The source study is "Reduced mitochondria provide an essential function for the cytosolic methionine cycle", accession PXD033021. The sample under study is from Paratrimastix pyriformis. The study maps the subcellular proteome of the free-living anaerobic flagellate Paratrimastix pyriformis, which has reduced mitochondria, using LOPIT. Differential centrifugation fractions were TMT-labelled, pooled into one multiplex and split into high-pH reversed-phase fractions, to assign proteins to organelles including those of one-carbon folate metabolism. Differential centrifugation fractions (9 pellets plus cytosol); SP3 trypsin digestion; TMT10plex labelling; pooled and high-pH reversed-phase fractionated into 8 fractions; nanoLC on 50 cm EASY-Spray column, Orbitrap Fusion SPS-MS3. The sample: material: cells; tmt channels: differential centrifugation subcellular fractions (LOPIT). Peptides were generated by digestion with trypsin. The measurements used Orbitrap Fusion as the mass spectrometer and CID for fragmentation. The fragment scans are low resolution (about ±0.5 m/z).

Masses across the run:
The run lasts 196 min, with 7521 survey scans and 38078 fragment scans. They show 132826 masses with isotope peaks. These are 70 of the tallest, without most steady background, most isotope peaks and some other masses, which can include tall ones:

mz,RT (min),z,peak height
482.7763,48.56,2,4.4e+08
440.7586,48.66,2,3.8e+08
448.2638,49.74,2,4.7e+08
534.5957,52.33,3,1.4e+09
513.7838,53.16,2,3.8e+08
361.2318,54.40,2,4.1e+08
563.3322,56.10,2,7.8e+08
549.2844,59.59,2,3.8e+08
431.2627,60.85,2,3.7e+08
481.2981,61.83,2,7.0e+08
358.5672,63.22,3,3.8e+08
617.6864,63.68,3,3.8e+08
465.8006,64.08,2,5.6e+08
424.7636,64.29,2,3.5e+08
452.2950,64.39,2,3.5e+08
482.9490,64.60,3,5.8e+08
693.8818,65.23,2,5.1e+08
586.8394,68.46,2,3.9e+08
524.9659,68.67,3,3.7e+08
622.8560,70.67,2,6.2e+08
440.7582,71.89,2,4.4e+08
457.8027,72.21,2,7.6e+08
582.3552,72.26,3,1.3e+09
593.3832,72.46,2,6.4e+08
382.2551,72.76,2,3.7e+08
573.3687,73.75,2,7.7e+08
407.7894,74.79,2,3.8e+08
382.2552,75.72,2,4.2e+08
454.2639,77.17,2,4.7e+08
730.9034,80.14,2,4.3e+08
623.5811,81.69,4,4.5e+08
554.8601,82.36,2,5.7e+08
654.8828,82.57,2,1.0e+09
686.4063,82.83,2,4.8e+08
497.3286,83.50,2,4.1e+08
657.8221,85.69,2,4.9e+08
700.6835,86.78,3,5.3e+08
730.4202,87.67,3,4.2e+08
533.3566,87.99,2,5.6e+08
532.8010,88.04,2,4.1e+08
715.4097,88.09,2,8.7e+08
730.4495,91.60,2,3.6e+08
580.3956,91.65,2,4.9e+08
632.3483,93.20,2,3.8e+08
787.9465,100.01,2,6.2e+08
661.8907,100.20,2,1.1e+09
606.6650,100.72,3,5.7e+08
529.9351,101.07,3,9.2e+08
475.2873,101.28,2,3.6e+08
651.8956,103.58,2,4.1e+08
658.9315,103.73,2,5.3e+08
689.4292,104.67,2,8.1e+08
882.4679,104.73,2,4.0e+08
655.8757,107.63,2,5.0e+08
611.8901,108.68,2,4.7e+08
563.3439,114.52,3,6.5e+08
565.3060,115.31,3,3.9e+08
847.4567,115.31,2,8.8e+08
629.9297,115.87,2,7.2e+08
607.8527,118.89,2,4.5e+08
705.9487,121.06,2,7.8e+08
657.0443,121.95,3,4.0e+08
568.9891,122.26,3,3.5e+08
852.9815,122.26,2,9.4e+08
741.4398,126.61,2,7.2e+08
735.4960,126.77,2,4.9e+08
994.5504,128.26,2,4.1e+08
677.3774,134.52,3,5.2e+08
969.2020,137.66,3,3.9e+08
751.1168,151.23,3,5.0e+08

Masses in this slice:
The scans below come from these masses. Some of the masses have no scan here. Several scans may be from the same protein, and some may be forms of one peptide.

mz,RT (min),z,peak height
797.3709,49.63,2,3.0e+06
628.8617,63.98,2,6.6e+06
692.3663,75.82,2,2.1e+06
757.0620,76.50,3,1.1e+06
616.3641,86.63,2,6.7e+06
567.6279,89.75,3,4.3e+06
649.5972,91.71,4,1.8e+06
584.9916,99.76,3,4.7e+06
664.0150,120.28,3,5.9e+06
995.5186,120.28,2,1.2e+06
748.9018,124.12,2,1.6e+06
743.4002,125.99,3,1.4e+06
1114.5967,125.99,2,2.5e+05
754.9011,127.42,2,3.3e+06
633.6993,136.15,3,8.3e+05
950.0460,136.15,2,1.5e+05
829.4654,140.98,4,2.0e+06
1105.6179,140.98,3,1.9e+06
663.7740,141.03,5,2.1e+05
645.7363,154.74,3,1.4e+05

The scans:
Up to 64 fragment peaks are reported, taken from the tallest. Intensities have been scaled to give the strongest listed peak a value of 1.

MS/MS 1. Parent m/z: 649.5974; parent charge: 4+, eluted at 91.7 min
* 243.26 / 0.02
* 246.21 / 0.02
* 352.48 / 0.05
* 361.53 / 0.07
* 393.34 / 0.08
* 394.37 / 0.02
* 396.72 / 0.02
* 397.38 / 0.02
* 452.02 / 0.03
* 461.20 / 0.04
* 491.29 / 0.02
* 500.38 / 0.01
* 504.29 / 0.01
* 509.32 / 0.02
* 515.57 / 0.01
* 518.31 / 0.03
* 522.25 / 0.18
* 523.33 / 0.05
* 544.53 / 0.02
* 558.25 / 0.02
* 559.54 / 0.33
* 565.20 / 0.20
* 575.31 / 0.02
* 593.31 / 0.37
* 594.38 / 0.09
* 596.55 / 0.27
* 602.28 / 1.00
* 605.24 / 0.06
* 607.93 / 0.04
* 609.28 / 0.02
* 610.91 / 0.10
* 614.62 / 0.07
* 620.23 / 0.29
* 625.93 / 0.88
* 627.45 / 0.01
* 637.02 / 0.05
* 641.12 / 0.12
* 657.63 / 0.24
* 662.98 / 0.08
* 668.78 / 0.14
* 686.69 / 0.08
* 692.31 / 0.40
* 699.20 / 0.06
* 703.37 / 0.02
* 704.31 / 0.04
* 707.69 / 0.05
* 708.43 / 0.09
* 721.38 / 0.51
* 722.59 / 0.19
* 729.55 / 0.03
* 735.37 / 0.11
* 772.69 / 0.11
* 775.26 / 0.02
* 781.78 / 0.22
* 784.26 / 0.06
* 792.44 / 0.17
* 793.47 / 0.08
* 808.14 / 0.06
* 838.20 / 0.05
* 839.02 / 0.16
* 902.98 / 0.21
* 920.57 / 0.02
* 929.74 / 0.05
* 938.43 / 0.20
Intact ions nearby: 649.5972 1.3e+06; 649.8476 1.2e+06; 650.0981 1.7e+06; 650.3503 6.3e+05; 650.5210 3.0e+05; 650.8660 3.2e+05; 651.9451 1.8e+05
Possible sequences:
1. (+229.16)-HLEIAQGHVVTFNQAQAEFAR (confidence 99%)
Assigned peaks: y2 = 246.21, y3 = 393.34, y4 = 522.25, y5 = 593.31, y6 = 721.38, y7 = 792.44, y7(2+) = 396.72, y8 = 920.57, b9(2+) = 607.93, b10(2+) = 657.63, b12(2+) = 781.78, b13(3+) = 559.54, b14(2+) = 902.98, b15(2+) = 938.43, b17(3+) = 692.31, b18(3+) = 735.37, y6-H2O = 703.37, y3+i = 394.37, y4+i = 523.33, y5+i = 594.38

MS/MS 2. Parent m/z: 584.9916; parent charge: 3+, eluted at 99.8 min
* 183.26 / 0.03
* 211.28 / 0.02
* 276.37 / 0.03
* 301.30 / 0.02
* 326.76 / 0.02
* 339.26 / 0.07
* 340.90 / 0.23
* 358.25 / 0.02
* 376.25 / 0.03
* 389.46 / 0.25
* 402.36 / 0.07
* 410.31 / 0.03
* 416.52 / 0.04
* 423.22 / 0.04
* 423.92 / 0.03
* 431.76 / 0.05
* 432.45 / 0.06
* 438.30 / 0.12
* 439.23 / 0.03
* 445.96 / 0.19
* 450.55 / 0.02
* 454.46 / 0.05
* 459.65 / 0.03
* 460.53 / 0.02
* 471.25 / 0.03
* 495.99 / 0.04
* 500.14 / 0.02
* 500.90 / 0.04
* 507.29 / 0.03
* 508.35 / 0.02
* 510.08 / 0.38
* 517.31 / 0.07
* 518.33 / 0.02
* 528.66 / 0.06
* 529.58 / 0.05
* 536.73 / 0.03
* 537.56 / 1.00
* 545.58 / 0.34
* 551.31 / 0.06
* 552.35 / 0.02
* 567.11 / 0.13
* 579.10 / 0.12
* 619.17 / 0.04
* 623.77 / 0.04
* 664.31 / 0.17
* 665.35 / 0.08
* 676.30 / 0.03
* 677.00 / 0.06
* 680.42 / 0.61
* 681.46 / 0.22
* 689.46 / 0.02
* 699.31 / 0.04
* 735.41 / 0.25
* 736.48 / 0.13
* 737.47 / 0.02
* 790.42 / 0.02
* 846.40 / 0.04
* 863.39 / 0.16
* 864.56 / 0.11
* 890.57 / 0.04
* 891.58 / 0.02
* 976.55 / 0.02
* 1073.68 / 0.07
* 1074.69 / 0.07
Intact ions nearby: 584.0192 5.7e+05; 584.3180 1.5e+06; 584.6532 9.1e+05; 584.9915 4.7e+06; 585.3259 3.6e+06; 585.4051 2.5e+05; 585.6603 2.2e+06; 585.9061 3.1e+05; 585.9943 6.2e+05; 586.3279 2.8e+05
Possible sequences:
1. (+229.16)-AHIEPLQAFDLNR (confidence 99%)
Assigned peaks: y3 = 402.36, y4 = 517.31, y5 = 664.31, y6 = 735.41, y7 = 863.39, y7(2+) = 432.45, y8 = 976.55, y9 = 1073.68, y9(2+) = 537.56, b1 = 301.30, b2 = 438.30, b3 = 551.31, b4 = 680.42, b4(2+) = 340.90, b5(2+) = 389.46, b6 = 890.57, b6(2+) = 445.96, b7(2+) = 510.08, b8(2+) = 545.58, a2 = 410.31, precursor-H2O(3+) = 579.10, b2+i = 439.23, y4+i = 518.33, b3+i = 552.35, y5+i = 665.35, b4+i = 681.46, y6+i = 736.48, y7+i = 864.56, b6+i = 891.58

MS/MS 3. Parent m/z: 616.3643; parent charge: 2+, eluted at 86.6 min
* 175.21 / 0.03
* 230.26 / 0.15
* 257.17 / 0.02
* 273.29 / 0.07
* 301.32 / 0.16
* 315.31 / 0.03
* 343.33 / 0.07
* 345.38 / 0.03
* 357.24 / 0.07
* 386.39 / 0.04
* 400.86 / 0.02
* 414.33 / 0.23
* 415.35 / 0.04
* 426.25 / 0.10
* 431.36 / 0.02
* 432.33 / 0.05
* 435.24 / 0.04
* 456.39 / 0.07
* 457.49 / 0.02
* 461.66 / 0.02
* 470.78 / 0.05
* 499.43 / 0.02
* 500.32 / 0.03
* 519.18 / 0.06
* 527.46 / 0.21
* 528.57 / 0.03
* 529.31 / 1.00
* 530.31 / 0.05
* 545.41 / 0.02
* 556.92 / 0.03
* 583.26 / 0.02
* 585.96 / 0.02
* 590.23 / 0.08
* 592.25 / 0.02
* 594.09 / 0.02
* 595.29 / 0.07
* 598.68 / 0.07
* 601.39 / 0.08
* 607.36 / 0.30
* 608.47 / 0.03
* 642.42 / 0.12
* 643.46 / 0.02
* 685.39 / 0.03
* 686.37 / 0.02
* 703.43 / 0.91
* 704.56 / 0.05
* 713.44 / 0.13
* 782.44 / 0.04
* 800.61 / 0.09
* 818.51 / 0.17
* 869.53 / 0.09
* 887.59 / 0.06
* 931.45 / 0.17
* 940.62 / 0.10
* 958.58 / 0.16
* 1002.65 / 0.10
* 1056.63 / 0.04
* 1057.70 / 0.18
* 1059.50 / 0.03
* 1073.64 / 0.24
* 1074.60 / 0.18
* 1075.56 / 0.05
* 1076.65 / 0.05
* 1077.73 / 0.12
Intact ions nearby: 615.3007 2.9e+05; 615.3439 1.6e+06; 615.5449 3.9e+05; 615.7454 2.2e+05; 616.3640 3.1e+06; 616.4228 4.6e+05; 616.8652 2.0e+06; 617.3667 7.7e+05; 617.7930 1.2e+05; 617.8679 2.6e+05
Possible sequences:
1. (+229.16)-ALDLASSAVR (confidence 99%)
Assigned peaks: y1 = 175.21, y3 = 345.38, y4 = 432.33, y6 = 590.23, y7 = 703.43, y8 = 818.51, y9 = 931.45, b1 = 301.32, b2 = 414.33, b3 = 529.31, b4 = 642.42, b5 = 713.44, b6 = 800.61, b7 = 887.59, b8 = 958.58, b9 = 1057.70, y2-NH3 = 257.17, y7-H2O = 685.39, b6-H2O = 782.44, b7-H2O = 869.53, b8-H2O = 940.62, a1 = 273.29, a2 = 386.39, precursor-H2O(2+) = 607.36, b3+i = 530.31, b4+i = 643.46, y7+i = 704.56

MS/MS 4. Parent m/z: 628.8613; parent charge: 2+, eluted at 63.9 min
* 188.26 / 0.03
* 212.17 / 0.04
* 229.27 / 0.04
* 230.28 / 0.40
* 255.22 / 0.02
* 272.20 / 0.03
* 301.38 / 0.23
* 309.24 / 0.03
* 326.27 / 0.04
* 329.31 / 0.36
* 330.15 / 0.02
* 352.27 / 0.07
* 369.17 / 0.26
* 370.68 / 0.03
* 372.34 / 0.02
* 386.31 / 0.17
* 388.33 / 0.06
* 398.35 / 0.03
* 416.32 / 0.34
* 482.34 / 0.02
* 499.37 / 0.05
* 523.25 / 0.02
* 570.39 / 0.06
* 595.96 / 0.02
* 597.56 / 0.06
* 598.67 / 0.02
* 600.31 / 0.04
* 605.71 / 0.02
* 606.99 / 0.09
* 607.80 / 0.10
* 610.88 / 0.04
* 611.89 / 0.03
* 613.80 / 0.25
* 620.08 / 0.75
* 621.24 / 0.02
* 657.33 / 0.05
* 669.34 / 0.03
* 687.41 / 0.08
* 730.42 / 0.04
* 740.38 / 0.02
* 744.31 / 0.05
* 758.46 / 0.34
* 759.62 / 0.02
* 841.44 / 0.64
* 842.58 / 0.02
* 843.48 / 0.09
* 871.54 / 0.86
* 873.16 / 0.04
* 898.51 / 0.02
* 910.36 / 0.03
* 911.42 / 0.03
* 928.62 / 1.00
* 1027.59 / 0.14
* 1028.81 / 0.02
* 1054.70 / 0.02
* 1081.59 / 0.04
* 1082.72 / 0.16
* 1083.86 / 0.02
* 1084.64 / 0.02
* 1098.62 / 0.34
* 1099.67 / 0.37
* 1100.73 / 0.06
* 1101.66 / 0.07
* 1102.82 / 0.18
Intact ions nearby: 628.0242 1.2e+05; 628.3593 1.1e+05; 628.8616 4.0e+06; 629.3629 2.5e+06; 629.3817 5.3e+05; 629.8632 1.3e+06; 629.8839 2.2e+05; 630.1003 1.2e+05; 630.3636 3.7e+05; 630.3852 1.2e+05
Possible sequences:
1. (+229.16)-VSPSSALPNR (confidence 99%)
Assigned peaks: y3 = 386.31, y4 = 499.37, y5 = 570.39, y6 = 657.33, y8 = 841.44, y9 = 928.62, b1 = 329.31, b2 = 416.32, b4 = 600.31, b5 = 687.41, b6 = 758.46, b7 = 871.54, b9 = 1082.72, y2-NH3 = 272.20, y3-NH3 = 369.17, y4-NH3 = 482.34, b2-H2O = 398.35, b5-H2O = 669.34, b6-H2O = 740.38, a1 = 301.38, a2 = 388.33, a7 = 843.48, precursor-H2O(2+) = 620.08, b6+i = 759.62, y8+i = 842.58, b9+i = 1083.86

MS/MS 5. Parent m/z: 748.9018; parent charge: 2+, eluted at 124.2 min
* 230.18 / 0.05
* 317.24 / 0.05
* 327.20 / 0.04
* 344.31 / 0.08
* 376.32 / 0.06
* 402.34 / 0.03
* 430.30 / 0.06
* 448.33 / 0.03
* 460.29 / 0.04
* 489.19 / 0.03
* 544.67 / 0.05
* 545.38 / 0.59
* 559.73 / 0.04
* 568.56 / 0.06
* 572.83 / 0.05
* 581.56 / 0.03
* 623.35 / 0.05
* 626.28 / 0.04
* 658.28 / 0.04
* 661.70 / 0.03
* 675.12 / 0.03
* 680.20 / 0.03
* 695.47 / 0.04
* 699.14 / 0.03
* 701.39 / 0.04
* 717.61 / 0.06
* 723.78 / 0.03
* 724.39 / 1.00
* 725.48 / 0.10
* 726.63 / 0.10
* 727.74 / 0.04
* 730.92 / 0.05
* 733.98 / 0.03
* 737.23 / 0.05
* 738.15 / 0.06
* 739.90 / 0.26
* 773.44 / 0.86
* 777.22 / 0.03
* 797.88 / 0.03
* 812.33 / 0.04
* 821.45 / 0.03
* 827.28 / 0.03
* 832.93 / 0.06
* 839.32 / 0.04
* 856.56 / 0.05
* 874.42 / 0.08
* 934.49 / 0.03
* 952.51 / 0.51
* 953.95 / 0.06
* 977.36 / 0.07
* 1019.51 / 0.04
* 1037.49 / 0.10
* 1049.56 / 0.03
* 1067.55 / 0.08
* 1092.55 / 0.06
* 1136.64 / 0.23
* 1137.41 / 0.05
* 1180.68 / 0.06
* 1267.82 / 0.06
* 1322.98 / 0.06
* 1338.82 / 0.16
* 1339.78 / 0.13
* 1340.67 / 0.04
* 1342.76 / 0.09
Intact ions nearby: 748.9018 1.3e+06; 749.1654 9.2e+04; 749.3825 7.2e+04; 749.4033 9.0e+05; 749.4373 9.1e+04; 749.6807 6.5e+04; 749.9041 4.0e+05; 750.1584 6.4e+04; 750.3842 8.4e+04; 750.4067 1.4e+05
Possible sequences:
1. (+229.16)-SLDLDTYVWR (confidence 99%)
Assigned peaks: y3 = 460.29, y4 = 623.35, y5 = 724.39, y6 = 839.32, y7 = 952.51, y8 = 1067.55, y9 = 1180.68, b1 = 317.24, b2 = 430.30, b3 = 545.38, b4 = 658.28, b5 = 773.44, b6 = 874.42, b7 = 1037.49, b8 = 1136.64, y2-NH3 = 344.31, y6-H2O = 821.45, y7-H2O = 934.49, y8-H2O = 1049.56, b6-H2O = 856.56, b7-H2O = 1019.51, a2 = 402.34, precursor-H2O(2+) = 739.90, y5+i = 725.48

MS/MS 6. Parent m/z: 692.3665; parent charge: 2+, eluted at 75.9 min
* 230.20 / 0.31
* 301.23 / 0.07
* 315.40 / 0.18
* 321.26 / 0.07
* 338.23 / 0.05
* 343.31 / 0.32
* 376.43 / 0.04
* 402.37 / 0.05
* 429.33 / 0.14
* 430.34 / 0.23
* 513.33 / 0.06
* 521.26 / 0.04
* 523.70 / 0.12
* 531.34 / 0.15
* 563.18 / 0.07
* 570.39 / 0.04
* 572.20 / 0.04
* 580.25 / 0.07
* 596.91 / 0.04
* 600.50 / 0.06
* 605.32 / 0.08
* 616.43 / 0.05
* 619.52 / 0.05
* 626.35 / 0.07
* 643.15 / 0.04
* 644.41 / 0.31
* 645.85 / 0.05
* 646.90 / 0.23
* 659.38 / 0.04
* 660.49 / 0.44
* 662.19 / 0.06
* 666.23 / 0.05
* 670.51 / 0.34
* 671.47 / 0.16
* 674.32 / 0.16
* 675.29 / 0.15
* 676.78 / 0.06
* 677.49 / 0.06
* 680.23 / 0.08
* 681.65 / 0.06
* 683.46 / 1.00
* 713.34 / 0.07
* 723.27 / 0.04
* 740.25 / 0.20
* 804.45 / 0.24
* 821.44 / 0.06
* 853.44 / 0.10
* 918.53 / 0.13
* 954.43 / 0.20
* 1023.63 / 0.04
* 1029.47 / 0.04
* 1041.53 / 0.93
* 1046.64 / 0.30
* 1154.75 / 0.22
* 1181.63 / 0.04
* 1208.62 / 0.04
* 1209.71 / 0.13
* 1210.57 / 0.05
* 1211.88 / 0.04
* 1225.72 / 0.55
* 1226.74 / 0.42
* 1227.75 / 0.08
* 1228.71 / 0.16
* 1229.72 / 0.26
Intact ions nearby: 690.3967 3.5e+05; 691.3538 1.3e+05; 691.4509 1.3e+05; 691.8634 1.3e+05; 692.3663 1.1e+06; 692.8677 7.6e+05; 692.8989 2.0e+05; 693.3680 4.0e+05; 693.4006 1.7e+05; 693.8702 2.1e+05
Possible sequences:
1. (+229.16)-LSTLC(+57.02)NQYR (confidence 99%)
Assigned peaks: y2 = 338.23, y4 = 580.25, y5 = 740.25, y6 = 853.44, y7 = 954.43, y8 = 1041.53, y8(2+) = 521.26, b1 = 343.31, b2 = 430.34, b3 = 531.34, b4 = 644.41, b5 = 804.45, b6 = 918.53, b7 = 1046.64, b8 = 1209.71, y2-NH3 = 321.26, y5-NH3 = 723.27, y8-H2O = 1023.63, b3-H2O = 513.33, b4-H2O = 626.35, b7-NH3 = 1029.47, a1 = 315.40, a2 = 402.37, a4 = 616.43, a8 = 1181.63, precursor-H2O(2+) = 683.46, b8+i = 1210.57

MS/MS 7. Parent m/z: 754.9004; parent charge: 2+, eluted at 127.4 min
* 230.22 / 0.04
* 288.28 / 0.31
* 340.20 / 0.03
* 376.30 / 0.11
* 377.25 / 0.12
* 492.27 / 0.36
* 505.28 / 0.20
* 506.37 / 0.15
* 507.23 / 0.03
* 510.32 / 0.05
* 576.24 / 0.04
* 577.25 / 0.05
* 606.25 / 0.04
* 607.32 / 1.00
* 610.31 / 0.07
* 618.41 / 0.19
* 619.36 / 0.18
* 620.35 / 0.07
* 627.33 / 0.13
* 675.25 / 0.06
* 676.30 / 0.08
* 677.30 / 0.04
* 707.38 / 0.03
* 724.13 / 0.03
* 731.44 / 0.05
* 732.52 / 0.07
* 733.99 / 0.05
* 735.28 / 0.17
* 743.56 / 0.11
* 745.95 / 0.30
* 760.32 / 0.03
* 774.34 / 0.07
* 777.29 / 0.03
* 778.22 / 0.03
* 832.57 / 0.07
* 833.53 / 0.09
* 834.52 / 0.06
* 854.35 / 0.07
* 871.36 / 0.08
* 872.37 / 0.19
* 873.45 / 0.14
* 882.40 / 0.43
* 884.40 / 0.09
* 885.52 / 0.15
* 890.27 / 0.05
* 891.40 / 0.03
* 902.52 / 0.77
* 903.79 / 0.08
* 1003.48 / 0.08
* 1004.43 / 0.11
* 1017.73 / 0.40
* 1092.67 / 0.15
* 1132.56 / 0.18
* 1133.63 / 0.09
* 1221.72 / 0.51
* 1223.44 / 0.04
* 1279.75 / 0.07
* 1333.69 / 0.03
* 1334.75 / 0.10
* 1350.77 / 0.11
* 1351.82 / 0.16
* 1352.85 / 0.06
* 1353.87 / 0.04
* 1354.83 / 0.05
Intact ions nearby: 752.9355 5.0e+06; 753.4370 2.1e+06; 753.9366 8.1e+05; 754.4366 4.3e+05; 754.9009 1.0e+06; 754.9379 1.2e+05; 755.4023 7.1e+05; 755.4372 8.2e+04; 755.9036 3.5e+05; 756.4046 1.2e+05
Possible sequences:
1. (+229.16)-FDDQFPIELR (confidence 99%)
Assigned peaks: y2 = 288.28, y5 = 627.33, y6 = 774.34, y7 = 902.52, y8 = 1017.73, y9 = 1132.56, b1 = 377.25, b2 = 492.27, b3 = 607.32, b4 = 735.28, b5 = 882.40, b7 = 1092.67, b8 = 1221.72, b9 = 1334.75, y5-NH3 = 610.31, y7-NH3 = 885.52, a4 = 707.38, a5 = 854.35, precursor-H2O(2+) = 745.95, y9+i = 1133.63

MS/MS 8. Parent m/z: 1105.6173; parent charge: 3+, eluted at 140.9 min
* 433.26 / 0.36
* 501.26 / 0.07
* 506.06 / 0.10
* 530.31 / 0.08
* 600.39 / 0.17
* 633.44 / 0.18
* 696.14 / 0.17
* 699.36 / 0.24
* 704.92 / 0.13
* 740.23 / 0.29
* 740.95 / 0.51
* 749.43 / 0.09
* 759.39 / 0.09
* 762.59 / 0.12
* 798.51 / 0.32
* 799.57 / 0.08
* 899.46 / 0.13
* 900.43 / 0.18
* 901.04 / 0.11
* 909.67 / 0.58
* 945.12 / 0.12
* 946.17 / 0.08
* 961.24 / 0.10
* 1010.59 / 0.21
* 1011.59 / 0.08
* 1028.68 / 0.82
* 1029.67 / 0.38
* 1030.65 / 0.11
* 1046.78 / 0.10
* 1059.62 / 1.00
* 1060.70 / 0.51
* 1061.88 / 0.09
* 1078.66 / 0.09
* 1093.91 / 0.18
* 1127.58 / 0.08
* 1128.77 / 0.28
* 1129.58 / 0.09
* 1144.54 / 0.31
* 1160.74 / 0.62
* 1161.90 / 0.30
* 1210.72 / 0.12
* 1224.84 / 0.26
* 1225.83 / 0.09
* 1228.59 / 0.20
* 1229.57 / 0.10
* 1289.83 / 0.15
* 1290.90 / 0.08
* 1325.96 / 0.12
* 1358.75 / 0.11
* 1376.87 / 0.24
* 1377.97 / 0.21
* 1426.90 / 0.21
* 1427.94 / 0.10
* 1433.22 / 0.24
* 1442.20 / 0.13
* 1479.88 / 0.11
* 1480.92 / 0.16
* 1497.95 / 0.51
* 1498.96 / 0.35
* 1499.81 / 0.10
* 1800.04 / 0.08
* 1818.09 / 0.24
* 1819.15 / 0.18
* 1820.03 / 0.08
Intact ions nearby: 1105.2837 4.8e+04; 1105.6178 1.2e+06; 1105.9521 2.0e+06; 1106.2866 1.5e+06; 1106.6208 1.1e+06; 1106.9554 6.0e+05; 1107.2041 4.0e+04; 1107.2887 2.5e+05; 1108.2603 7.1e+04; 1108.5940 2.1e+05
Possible sequences:
1. (+229.16)-ISAVVVTEPVTTAPSGSLSETPSLESIGK(+229.16) (confidence 99%)
Assigned peaks: y2 = 433.26, y4 = 633.44, y5 = 762.59, y8 = 1059.62, y8(2+) = 530.31, y9 = 1160.74, y10 = 1289.83, y11 = 1376.87, y16 = 1818.09, y16(2+) = 909.67, y17(2+) = 945.12, y21(2+) = 1144.54, b3 = 501.26, b4 = 600.39, b8 = 1028.68, b10 = 1224.84, b11 = 1325.96, b12 = 1426.90, b13 = 1497.95, b21(2+) = 1128.77, b27(2+) = 1442.20, y16-H2O = 1800.04, b8-H2O = 1010.59, b13-H2O = 1479.88, b18-H2O(2+) = 961.24, b8-H2O+i = 1011.59, b8+i = 1029.67, y8+i = 1060.70, y9+i = 1161.90, b10+i = 1225.83, y10+i = 1290.90, y11+i = 1377.97, b12+i = 1427.94, b13+i = 1498.96, y16+i = 1819.15

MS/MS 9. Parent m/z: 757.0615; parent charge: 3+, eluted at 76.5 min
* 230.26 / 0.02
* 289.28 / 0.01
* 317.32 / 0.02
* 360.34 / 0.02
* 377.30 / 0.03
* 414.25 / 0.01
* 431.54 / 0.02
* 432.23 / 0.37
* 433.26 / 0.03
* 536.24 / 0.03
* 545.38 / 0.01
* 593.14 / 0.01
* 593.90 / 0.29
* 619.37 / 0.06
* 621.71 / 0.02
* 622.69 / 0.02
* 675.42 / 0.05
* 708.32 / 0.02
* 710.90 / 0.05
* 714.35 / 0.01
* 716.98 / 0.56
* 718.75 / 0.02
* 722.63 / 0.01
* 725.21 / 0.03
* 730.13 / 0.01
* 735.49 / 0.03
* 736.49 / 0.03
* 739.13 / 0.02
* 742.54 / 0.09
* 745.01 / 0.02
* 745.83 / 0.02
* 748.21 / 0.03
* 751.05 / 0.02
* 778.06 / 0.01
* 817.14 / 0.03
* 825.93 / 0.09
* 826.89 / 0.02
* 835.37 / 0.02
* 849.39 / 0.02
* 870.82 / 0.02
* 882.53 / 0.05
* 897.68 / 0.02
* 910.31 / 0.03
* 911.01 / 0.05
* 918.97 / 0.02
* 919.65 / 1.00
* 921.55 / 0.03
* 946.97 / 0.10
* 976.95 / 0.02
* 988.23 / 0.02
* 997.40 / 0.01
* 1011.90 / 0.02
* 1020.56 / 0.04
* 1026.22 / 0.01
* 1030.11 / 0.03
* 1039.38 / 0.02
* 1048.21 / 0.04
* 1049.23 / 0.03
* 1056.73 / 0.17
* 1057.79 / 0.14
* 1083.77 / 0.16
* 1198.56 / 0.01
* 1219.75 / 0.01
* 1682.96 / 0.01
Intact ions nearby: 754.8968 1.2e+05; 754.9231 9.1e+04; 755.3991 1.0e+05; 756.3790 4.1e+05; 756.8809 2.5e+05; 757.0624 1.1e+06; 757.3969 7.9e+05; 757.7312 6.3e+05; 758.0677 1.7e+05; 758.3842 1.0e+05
Possible sequences:
1. (+229.16)-SDPANK(+229.16)DYATELETTR (confidence 99%)
Assigned peaks: y3 = 377.30, y5 = 619.37, y7 = 849.39, y9 = 1083.77, y10 = 1198.56, y14(2+) = 919.65, b2 = 432.23, b6(2+) = 536.24, b7(2+) = 593.90, b8(2+) = 675.42, b9(2+) = 710.90, b11(2+) = 825.93, b12(2+) = 882.53, b13(2+) = 946.97, b15(2+) = 1048.21, y3-NH3 = 360.34, b11-H2O(2+) = 817.14, b2+i = 433.26

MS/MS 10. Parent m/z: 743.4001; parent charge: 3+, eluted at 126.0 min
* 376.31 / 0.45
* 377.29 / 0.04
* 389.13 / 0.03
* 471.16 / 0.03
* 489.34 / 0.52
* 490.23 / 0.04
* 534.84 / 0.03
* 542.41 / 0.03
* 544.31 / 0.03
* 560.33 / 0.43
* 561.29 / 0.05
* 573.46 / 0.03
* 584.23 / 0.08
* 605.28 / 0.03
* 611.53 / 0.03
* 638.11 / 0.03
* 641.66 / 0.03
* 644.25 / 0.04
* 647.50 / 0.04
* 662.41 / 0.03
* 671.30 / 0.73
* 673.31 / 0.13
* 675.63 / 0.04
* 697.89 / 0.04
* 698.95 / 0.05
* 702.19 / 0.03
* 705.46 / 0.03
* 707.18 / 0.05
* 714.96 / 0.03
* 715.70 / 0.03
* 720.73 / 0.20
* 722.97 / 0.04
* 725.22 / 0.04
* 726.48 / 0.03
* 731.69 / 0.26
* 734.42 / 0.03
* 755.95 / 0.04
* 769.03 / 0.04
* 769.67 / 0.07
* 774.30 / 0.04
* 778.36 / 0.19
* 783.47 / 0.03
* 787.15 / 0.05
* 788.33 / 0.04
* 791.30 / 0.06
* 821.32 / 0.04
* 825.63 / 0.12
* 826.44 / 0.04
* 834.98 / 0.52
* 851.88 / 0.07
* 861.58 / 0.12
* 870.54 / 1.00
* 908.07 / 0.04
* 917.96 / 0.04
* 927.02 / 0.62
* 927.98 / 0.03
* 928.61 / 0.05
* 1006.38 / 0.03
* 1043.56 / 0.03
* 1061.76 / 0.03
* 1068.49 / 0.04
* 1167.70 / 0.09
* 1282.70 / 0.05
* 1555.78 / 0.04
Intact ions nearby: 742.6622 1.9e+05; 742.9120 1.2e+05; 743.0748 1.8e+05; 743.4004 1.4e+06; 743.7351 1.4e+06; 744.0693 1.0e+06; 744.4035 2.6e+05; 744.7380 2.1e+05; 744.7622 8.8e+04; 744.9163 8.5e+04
Possible sequences:
1. (+229.16)-VFEGYDQVDGTDIAIK(+229.16) (confidence 99%)
Assigned peaks: y1 = 376.31, y2 = 489.34, y3 = 560.33, y4 = 673.31, y8 = 1061.76, b3 = 605.28, b4 = 662.41, b5 = 825.63, b7 = 1068.49, b8 = 1167.70, b8(2+) = 584.23, b9 = 1282.70, b11(2+) = 720.73, b12 = 1555.78, b12(2+) = 778.36, b13(2+) = 834.98, b14(2+) = 870.54, b15(2+) = 927.02, y3-H2O = 542.41, y7-H2O = 928.61, b14-H2O(2+) = 861.58, y1+i = 377.29, y2+i = 490.23, y3+i = 561.29, b5+i = 826.44

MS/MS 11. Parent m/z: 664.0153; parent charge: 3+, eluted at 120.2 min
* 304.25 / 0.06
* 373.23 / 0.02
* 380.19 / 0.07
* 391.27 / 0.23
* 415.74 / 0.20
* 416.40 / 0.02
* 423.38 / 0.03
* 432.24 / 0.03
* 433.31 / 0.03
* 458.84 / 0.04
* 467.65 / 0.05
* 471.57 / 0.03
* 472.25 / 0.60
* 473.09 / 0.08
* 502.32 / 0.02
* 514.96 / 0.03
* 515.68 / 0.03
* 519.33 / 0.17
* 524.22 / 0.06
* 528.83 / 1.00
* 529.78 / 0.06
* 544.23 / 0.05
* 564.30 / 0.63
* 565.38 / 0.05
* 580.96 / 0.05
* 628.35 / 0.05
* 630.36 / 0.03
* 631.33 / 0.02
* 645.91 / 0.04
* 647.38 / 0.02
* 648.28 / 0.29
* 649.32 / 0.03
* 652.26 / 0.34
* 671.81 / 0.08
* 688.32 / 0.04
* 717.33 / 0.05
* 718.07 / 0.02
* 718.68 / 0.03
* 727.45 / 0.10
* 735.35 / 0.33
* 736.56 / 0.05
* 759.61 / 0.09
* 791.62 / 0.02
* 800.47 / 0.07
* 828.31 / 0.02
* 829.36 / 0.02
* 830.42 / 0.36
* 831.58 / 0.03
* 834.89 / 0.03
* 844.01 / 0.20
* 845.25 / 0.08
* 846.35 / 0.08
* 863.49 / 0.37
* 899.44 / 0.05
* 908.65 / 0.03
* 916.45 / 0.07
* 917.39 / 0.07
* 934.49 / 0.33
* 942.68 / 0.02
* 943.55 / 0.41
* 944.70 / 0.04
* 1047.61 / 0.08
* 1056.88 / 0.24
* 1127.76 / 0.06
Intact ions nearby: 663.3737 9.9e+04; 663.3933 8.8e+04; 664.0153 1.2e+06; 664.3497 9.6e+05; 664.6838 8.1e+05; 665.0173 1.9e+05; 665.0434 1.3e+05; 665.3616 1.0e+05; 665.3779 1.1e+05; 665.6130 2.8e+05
Possible sequences:
1. (+229.16)-SEELAALIAQSEQSER (confidence 99%)
Assigned peaks: y2 = 304.25, y3 = 391.27, y4 = 519.33, y5 = 648.28, y6 = 735.35, y7 = 863.49, y8 = 934.49, y9 = 1047.61, y10(2+) = 580.96, y12(2+) = 652.26, b4 = 688.32, b5 = 759.61, b6 = 830.42, b6(2+) = 415.74, b7 = 943.55, b8 = 1056.88, b8(2+) = 528.83, b9 = 1127.76, b9(2+) = 564.30, b11(2+) = 671.81, b14(2+) = 844.01, b15(2+) = 908.65, y3-H2O = 373.23, y4-NH3 = 502.32, y5-H2O = 630.36, b12-H2O(2+) = 727.45, y5+i = 649.32, b6+i = 831.58, b7+i = 944.70

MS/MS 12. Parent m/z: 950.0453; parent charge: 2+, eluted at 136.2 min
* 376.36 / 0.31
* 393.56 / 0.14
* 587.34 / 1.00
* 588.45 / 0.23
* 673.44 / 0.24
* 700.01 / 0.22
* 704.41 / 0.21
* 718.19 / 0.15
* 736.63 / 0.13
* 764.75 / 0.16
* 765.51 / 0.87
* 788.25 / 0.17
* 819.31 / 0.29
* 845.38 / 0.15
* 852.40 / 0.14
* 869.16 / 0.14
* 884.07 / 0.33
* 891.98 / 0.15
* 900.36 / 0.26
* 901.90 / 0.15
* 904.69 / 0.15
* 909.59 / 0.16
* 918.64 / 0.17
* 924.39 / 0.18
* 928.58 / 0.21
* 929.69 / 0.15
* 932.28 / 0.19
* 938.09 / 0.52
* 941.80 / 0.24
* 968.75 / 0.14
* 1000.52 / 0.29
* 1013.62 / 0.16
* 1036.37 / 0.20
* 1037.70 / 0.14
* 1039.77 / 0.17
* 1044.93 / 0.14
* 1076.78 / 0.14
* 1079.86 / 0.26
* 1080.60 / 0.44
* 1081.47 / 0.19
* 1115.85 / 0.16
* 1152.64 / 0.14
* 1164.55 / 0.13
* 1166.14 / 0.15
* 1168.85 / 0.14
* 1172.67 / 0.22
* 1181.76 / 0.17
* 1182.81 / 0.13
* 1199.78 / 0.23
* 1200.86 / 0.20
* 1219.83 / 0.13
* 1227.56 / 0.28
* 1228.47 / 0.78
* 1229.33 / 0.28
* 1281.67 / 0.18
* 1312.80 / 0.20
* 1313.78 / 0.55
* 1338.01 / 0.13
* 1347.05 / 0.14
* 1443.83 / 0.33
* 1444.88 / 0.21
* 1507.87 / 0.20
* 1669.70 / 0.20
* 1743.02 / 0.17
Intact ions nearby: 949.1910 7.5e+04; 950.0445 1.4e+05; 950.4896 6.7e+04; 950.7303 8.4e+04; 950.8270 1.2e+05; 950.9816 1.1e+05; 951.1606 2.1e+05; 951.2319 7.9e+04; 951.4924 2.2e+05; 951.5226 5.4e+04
Possible sequences:
1. (+229.16)-LLTC(+57.02)AFTYIPNK(+229.16) (confidence 99%)
Assigned peaks: y1 = 376.36, y3 = 587.34, y10 = 1443.83, b8 = 1199.78, b9 = 1312.80, b8-H2O = 1181.76, y3+i = 588.45, b8+i = 1200.86, y10+i = 1444.88

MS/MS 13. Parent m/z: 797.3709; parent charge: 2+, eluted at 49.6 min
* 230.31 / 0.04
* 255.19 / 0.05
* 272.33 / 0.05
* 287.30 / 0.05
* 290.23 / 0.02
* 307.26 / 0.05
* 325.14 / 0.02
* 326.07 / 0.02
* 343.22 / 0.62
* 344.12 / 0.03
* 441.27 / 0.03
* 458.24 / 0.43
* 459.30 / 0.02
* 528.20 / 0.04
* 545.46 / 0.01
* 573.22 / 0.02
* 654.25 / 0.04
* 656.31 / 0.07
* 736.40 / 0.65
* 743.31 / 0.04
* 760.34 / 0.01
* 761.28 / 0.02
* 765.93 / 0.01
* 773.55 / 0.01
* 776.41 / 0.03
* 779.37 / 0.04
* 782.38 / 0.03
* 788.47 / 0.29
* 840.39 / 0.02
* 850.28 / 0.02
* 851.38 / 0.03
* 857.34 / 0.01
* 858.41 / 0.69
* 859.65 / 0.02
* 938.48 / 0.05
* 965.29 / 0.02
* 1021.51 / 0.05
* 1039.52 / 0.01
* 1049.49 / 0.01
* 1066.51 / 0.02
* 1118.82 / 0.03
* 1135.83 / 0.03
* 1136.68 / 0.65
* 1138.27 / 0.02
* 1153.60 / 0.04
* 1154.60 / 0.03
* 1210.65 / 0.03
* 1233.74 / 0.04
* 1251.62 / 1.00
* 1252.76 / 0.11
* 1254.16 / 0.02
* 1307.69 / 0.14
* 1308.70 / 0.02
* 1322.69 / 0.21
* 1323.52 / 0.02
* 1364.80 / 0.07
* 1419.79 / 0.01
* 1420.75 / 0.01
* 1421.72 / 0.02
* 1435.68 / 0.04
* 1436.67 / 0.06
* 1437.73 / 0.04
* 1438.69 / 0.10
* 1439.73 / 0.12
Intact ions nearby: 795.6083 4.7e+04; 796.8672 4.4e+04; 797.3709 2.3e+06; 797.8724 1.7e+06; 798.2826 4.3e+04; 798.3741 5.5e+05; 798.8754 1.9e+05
Possible sequences:
1. (+229.16)-GPGSQSDYDDAPR (confidence 99%)
Assigned peaks: y2 = 272.33, y3 = 343.22, y4 = 458.24, y5 = 573.22, y6 = 736.40, y7 = 851.38, y8 = 938.48, y10 = 1153.60, y11 = 1210.65, y12 = 1307.69, b1 = 287.30, b4 = 528.20, b5 = 656.31, b6 = 743.31, b7 = 858.41, b8 = 1021.51, b9 = 1136.68, b10 = 1251.62, b11 = 1322.69, b12 = 1419.79, y2-NH3 = 255.19, b10-H2O = 1233.74, precursor-H2O(2+) = 788.47, y4+i = 459.30, y10+i = 1154.60, b10+i = 1252.76, y12+i = 1308.70, b11+i = 1323.52, b12+i = 1420.75

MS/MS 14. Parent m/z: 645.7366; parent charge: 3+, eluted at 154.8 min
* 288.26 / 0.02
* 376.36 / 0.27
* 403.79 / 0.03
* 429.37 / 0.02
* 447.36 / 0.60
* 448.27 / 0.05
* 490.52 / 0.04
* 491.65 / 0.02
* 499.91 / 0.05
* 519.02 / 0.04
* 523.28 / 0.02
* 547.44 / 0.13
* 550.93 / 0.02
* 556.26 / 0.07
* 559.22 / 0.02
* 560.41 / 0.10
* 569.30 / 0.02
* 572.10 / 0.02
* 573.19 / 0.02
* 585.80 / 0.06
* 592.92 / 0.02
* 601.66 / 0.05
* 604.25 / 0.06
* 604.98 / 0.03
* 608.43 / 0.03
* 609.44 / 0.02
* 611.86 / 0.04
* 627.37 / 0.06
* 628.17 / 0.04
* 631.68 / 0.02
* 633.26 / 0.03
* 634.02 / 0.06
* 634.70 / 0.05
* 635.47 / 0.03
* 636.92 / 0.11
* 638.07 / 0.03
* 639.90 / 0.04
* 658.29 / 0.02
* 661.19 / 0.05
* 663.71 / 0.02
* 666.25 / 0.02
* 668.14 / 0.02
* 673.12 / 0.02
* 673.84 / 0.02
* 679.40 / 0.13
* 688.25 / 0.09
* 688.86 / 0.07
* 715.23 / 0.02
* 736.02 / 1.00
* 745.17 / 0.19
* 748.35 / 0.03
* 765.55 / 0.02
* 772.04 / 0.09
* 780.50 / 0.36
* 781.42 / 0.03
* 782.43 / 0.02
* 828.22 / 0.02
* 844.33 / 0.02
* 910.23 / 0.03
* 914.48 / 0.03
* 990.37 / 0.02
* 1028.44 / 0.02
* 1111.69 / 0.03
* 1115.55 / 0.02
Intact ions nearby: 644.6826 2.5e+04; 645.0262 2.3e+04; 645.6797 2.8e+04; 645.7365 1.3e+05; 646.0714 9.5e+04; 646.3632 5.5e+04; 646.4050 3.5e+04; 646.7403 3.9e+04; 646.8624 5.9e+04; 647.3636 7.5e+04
Possible sequences:
1. (+229.16)-IVLQDLSLYTLAK(+229.16) (confidence 99%)
Assigned peaks: y1 = 376.36, y2 = 447.36, y3 = 560.41, b8 = 1111.69, b10(2+) = 688.25, b11(2+) = 745.17, b12(2+) = 780.50, b8-H2O(2+) = 547.44, b10-H2O(2+) = 679.40, b11-H2O(2+) = 736.02, y2+i = 448.27

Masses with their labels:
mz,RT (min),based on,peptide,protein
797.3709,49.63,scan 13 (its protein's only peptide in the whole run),(+229.16)-GPGSQSDYDDAPR,Protein ZIP4 homolog (A0ABQ8ULQ6) (rests on one peptide)
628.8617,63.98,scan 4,(+229.16)-VSPSSALPNR,Uncharacterized protein (A0ABQ8UHE5)
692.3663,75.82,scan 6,(+229.16)-LSTLC(+57.02)NQYR,Uncharacterized protein (A0ABQ8UHE5)
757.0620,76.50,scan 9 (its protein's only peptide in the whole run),(+229.16)-SDPANK(+229.16)DYATELETTR,RNA polymerase II-associated protein 3 (A0ABQ8UDA9) (rests on one peptide)
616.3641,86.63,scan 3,(+229.16)-ALDLASSAVR,Uncharacterized protein (A0ABQ8UHE5)
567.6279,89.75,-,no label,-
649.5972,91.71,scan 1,(+229.16)-HLEIAQGHVVTFNQAQAEFAR,Uncharacterized protein (A0ABQ8UHE5)
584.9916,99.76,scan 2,(+229.16)-AHIEPLQAFDLNR,Uncharacterized protein (A0ABQ8UHE5)
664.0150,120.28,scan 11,(+229.16)-SEELAALIAQSEQSER,Uncharacterized protein (A0ABQ8UHE5)
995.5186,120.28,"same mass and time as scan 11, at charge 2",(+229.16)-SEELAALIAQSEQSER,Uncharacterized protein (A0ABQ8UHE5)
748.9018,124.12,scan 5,(+229.16)-SLDLDTYVWR,Uncharacterized protein (A0ABQ8UHE5)
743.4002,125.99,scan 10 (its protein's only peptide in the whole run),(+229.16)-VFEGYDQVDGTDIAIK(+229.16),Serine/threonine kinase (A0ABQ8URS1) (rests on one peptide)
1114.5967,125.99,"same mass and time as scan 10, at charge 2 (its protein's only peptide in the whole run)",(+229.16)-VFEGYDQVDGTDIAIK(+229.16),Serine/threonine kinase (A0ABQ8URS1) (rests on one peptide)
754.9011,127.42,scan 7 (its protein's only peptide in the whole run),(+229.16)-FDDQFPIELR,Uncharacterized protein (A0ABQ8UBB2) (rests on one peptide)
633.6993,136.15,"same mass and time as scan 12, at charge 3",(+229.16)-LLTC(+57.02)AFTYIPNK(+229.16),Uncharacterized protein (A0ABQ8UHE5)
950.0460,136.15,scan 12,(+229.16)-LLTC(+57.02)AFTYIPNK(+229.16),Uncharacterized protein (A0ABQ8UHE5)
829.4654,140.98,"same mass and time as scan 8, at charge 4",(+229.16)-ISAVVVTEPVTTAPSGSLSETPSLESIGK(+229.16),Uncharacterized protein (A0ABQ8UHE5)
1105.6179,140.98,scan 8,(+229.16)-ISAVVVTEPVTTAPSGSLSETPSLESIGK(+229.16),Uncharacterized protein (A0ABQ8UHE5)
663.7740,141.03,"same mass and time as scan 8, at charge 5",(+229.16)-ISAVVVTEPVTTAPSGSLSETPSLESIGK(+229.16),Uncharacterized protein (A0ABQ8UHE5)
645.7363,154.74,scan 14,(+229.16)-IVLQDLSLYTLAK(+229.16),Uncharacterized protein (A0ABQ8UHE5)

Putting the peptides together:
- Scans 1, 2, 3, 4, 5, 6, 8, 11, 12 and 14: 10 peptides of Uncharacterized protein (PAPYR_7772, A0ABQ8UHE5). These scans cover residues 370-381, 399-408, 561-583, 829-841, 1029-1037, 1142-1157, 1284-1312, 1359-1368 and 1487-1507 of its 1526 residues.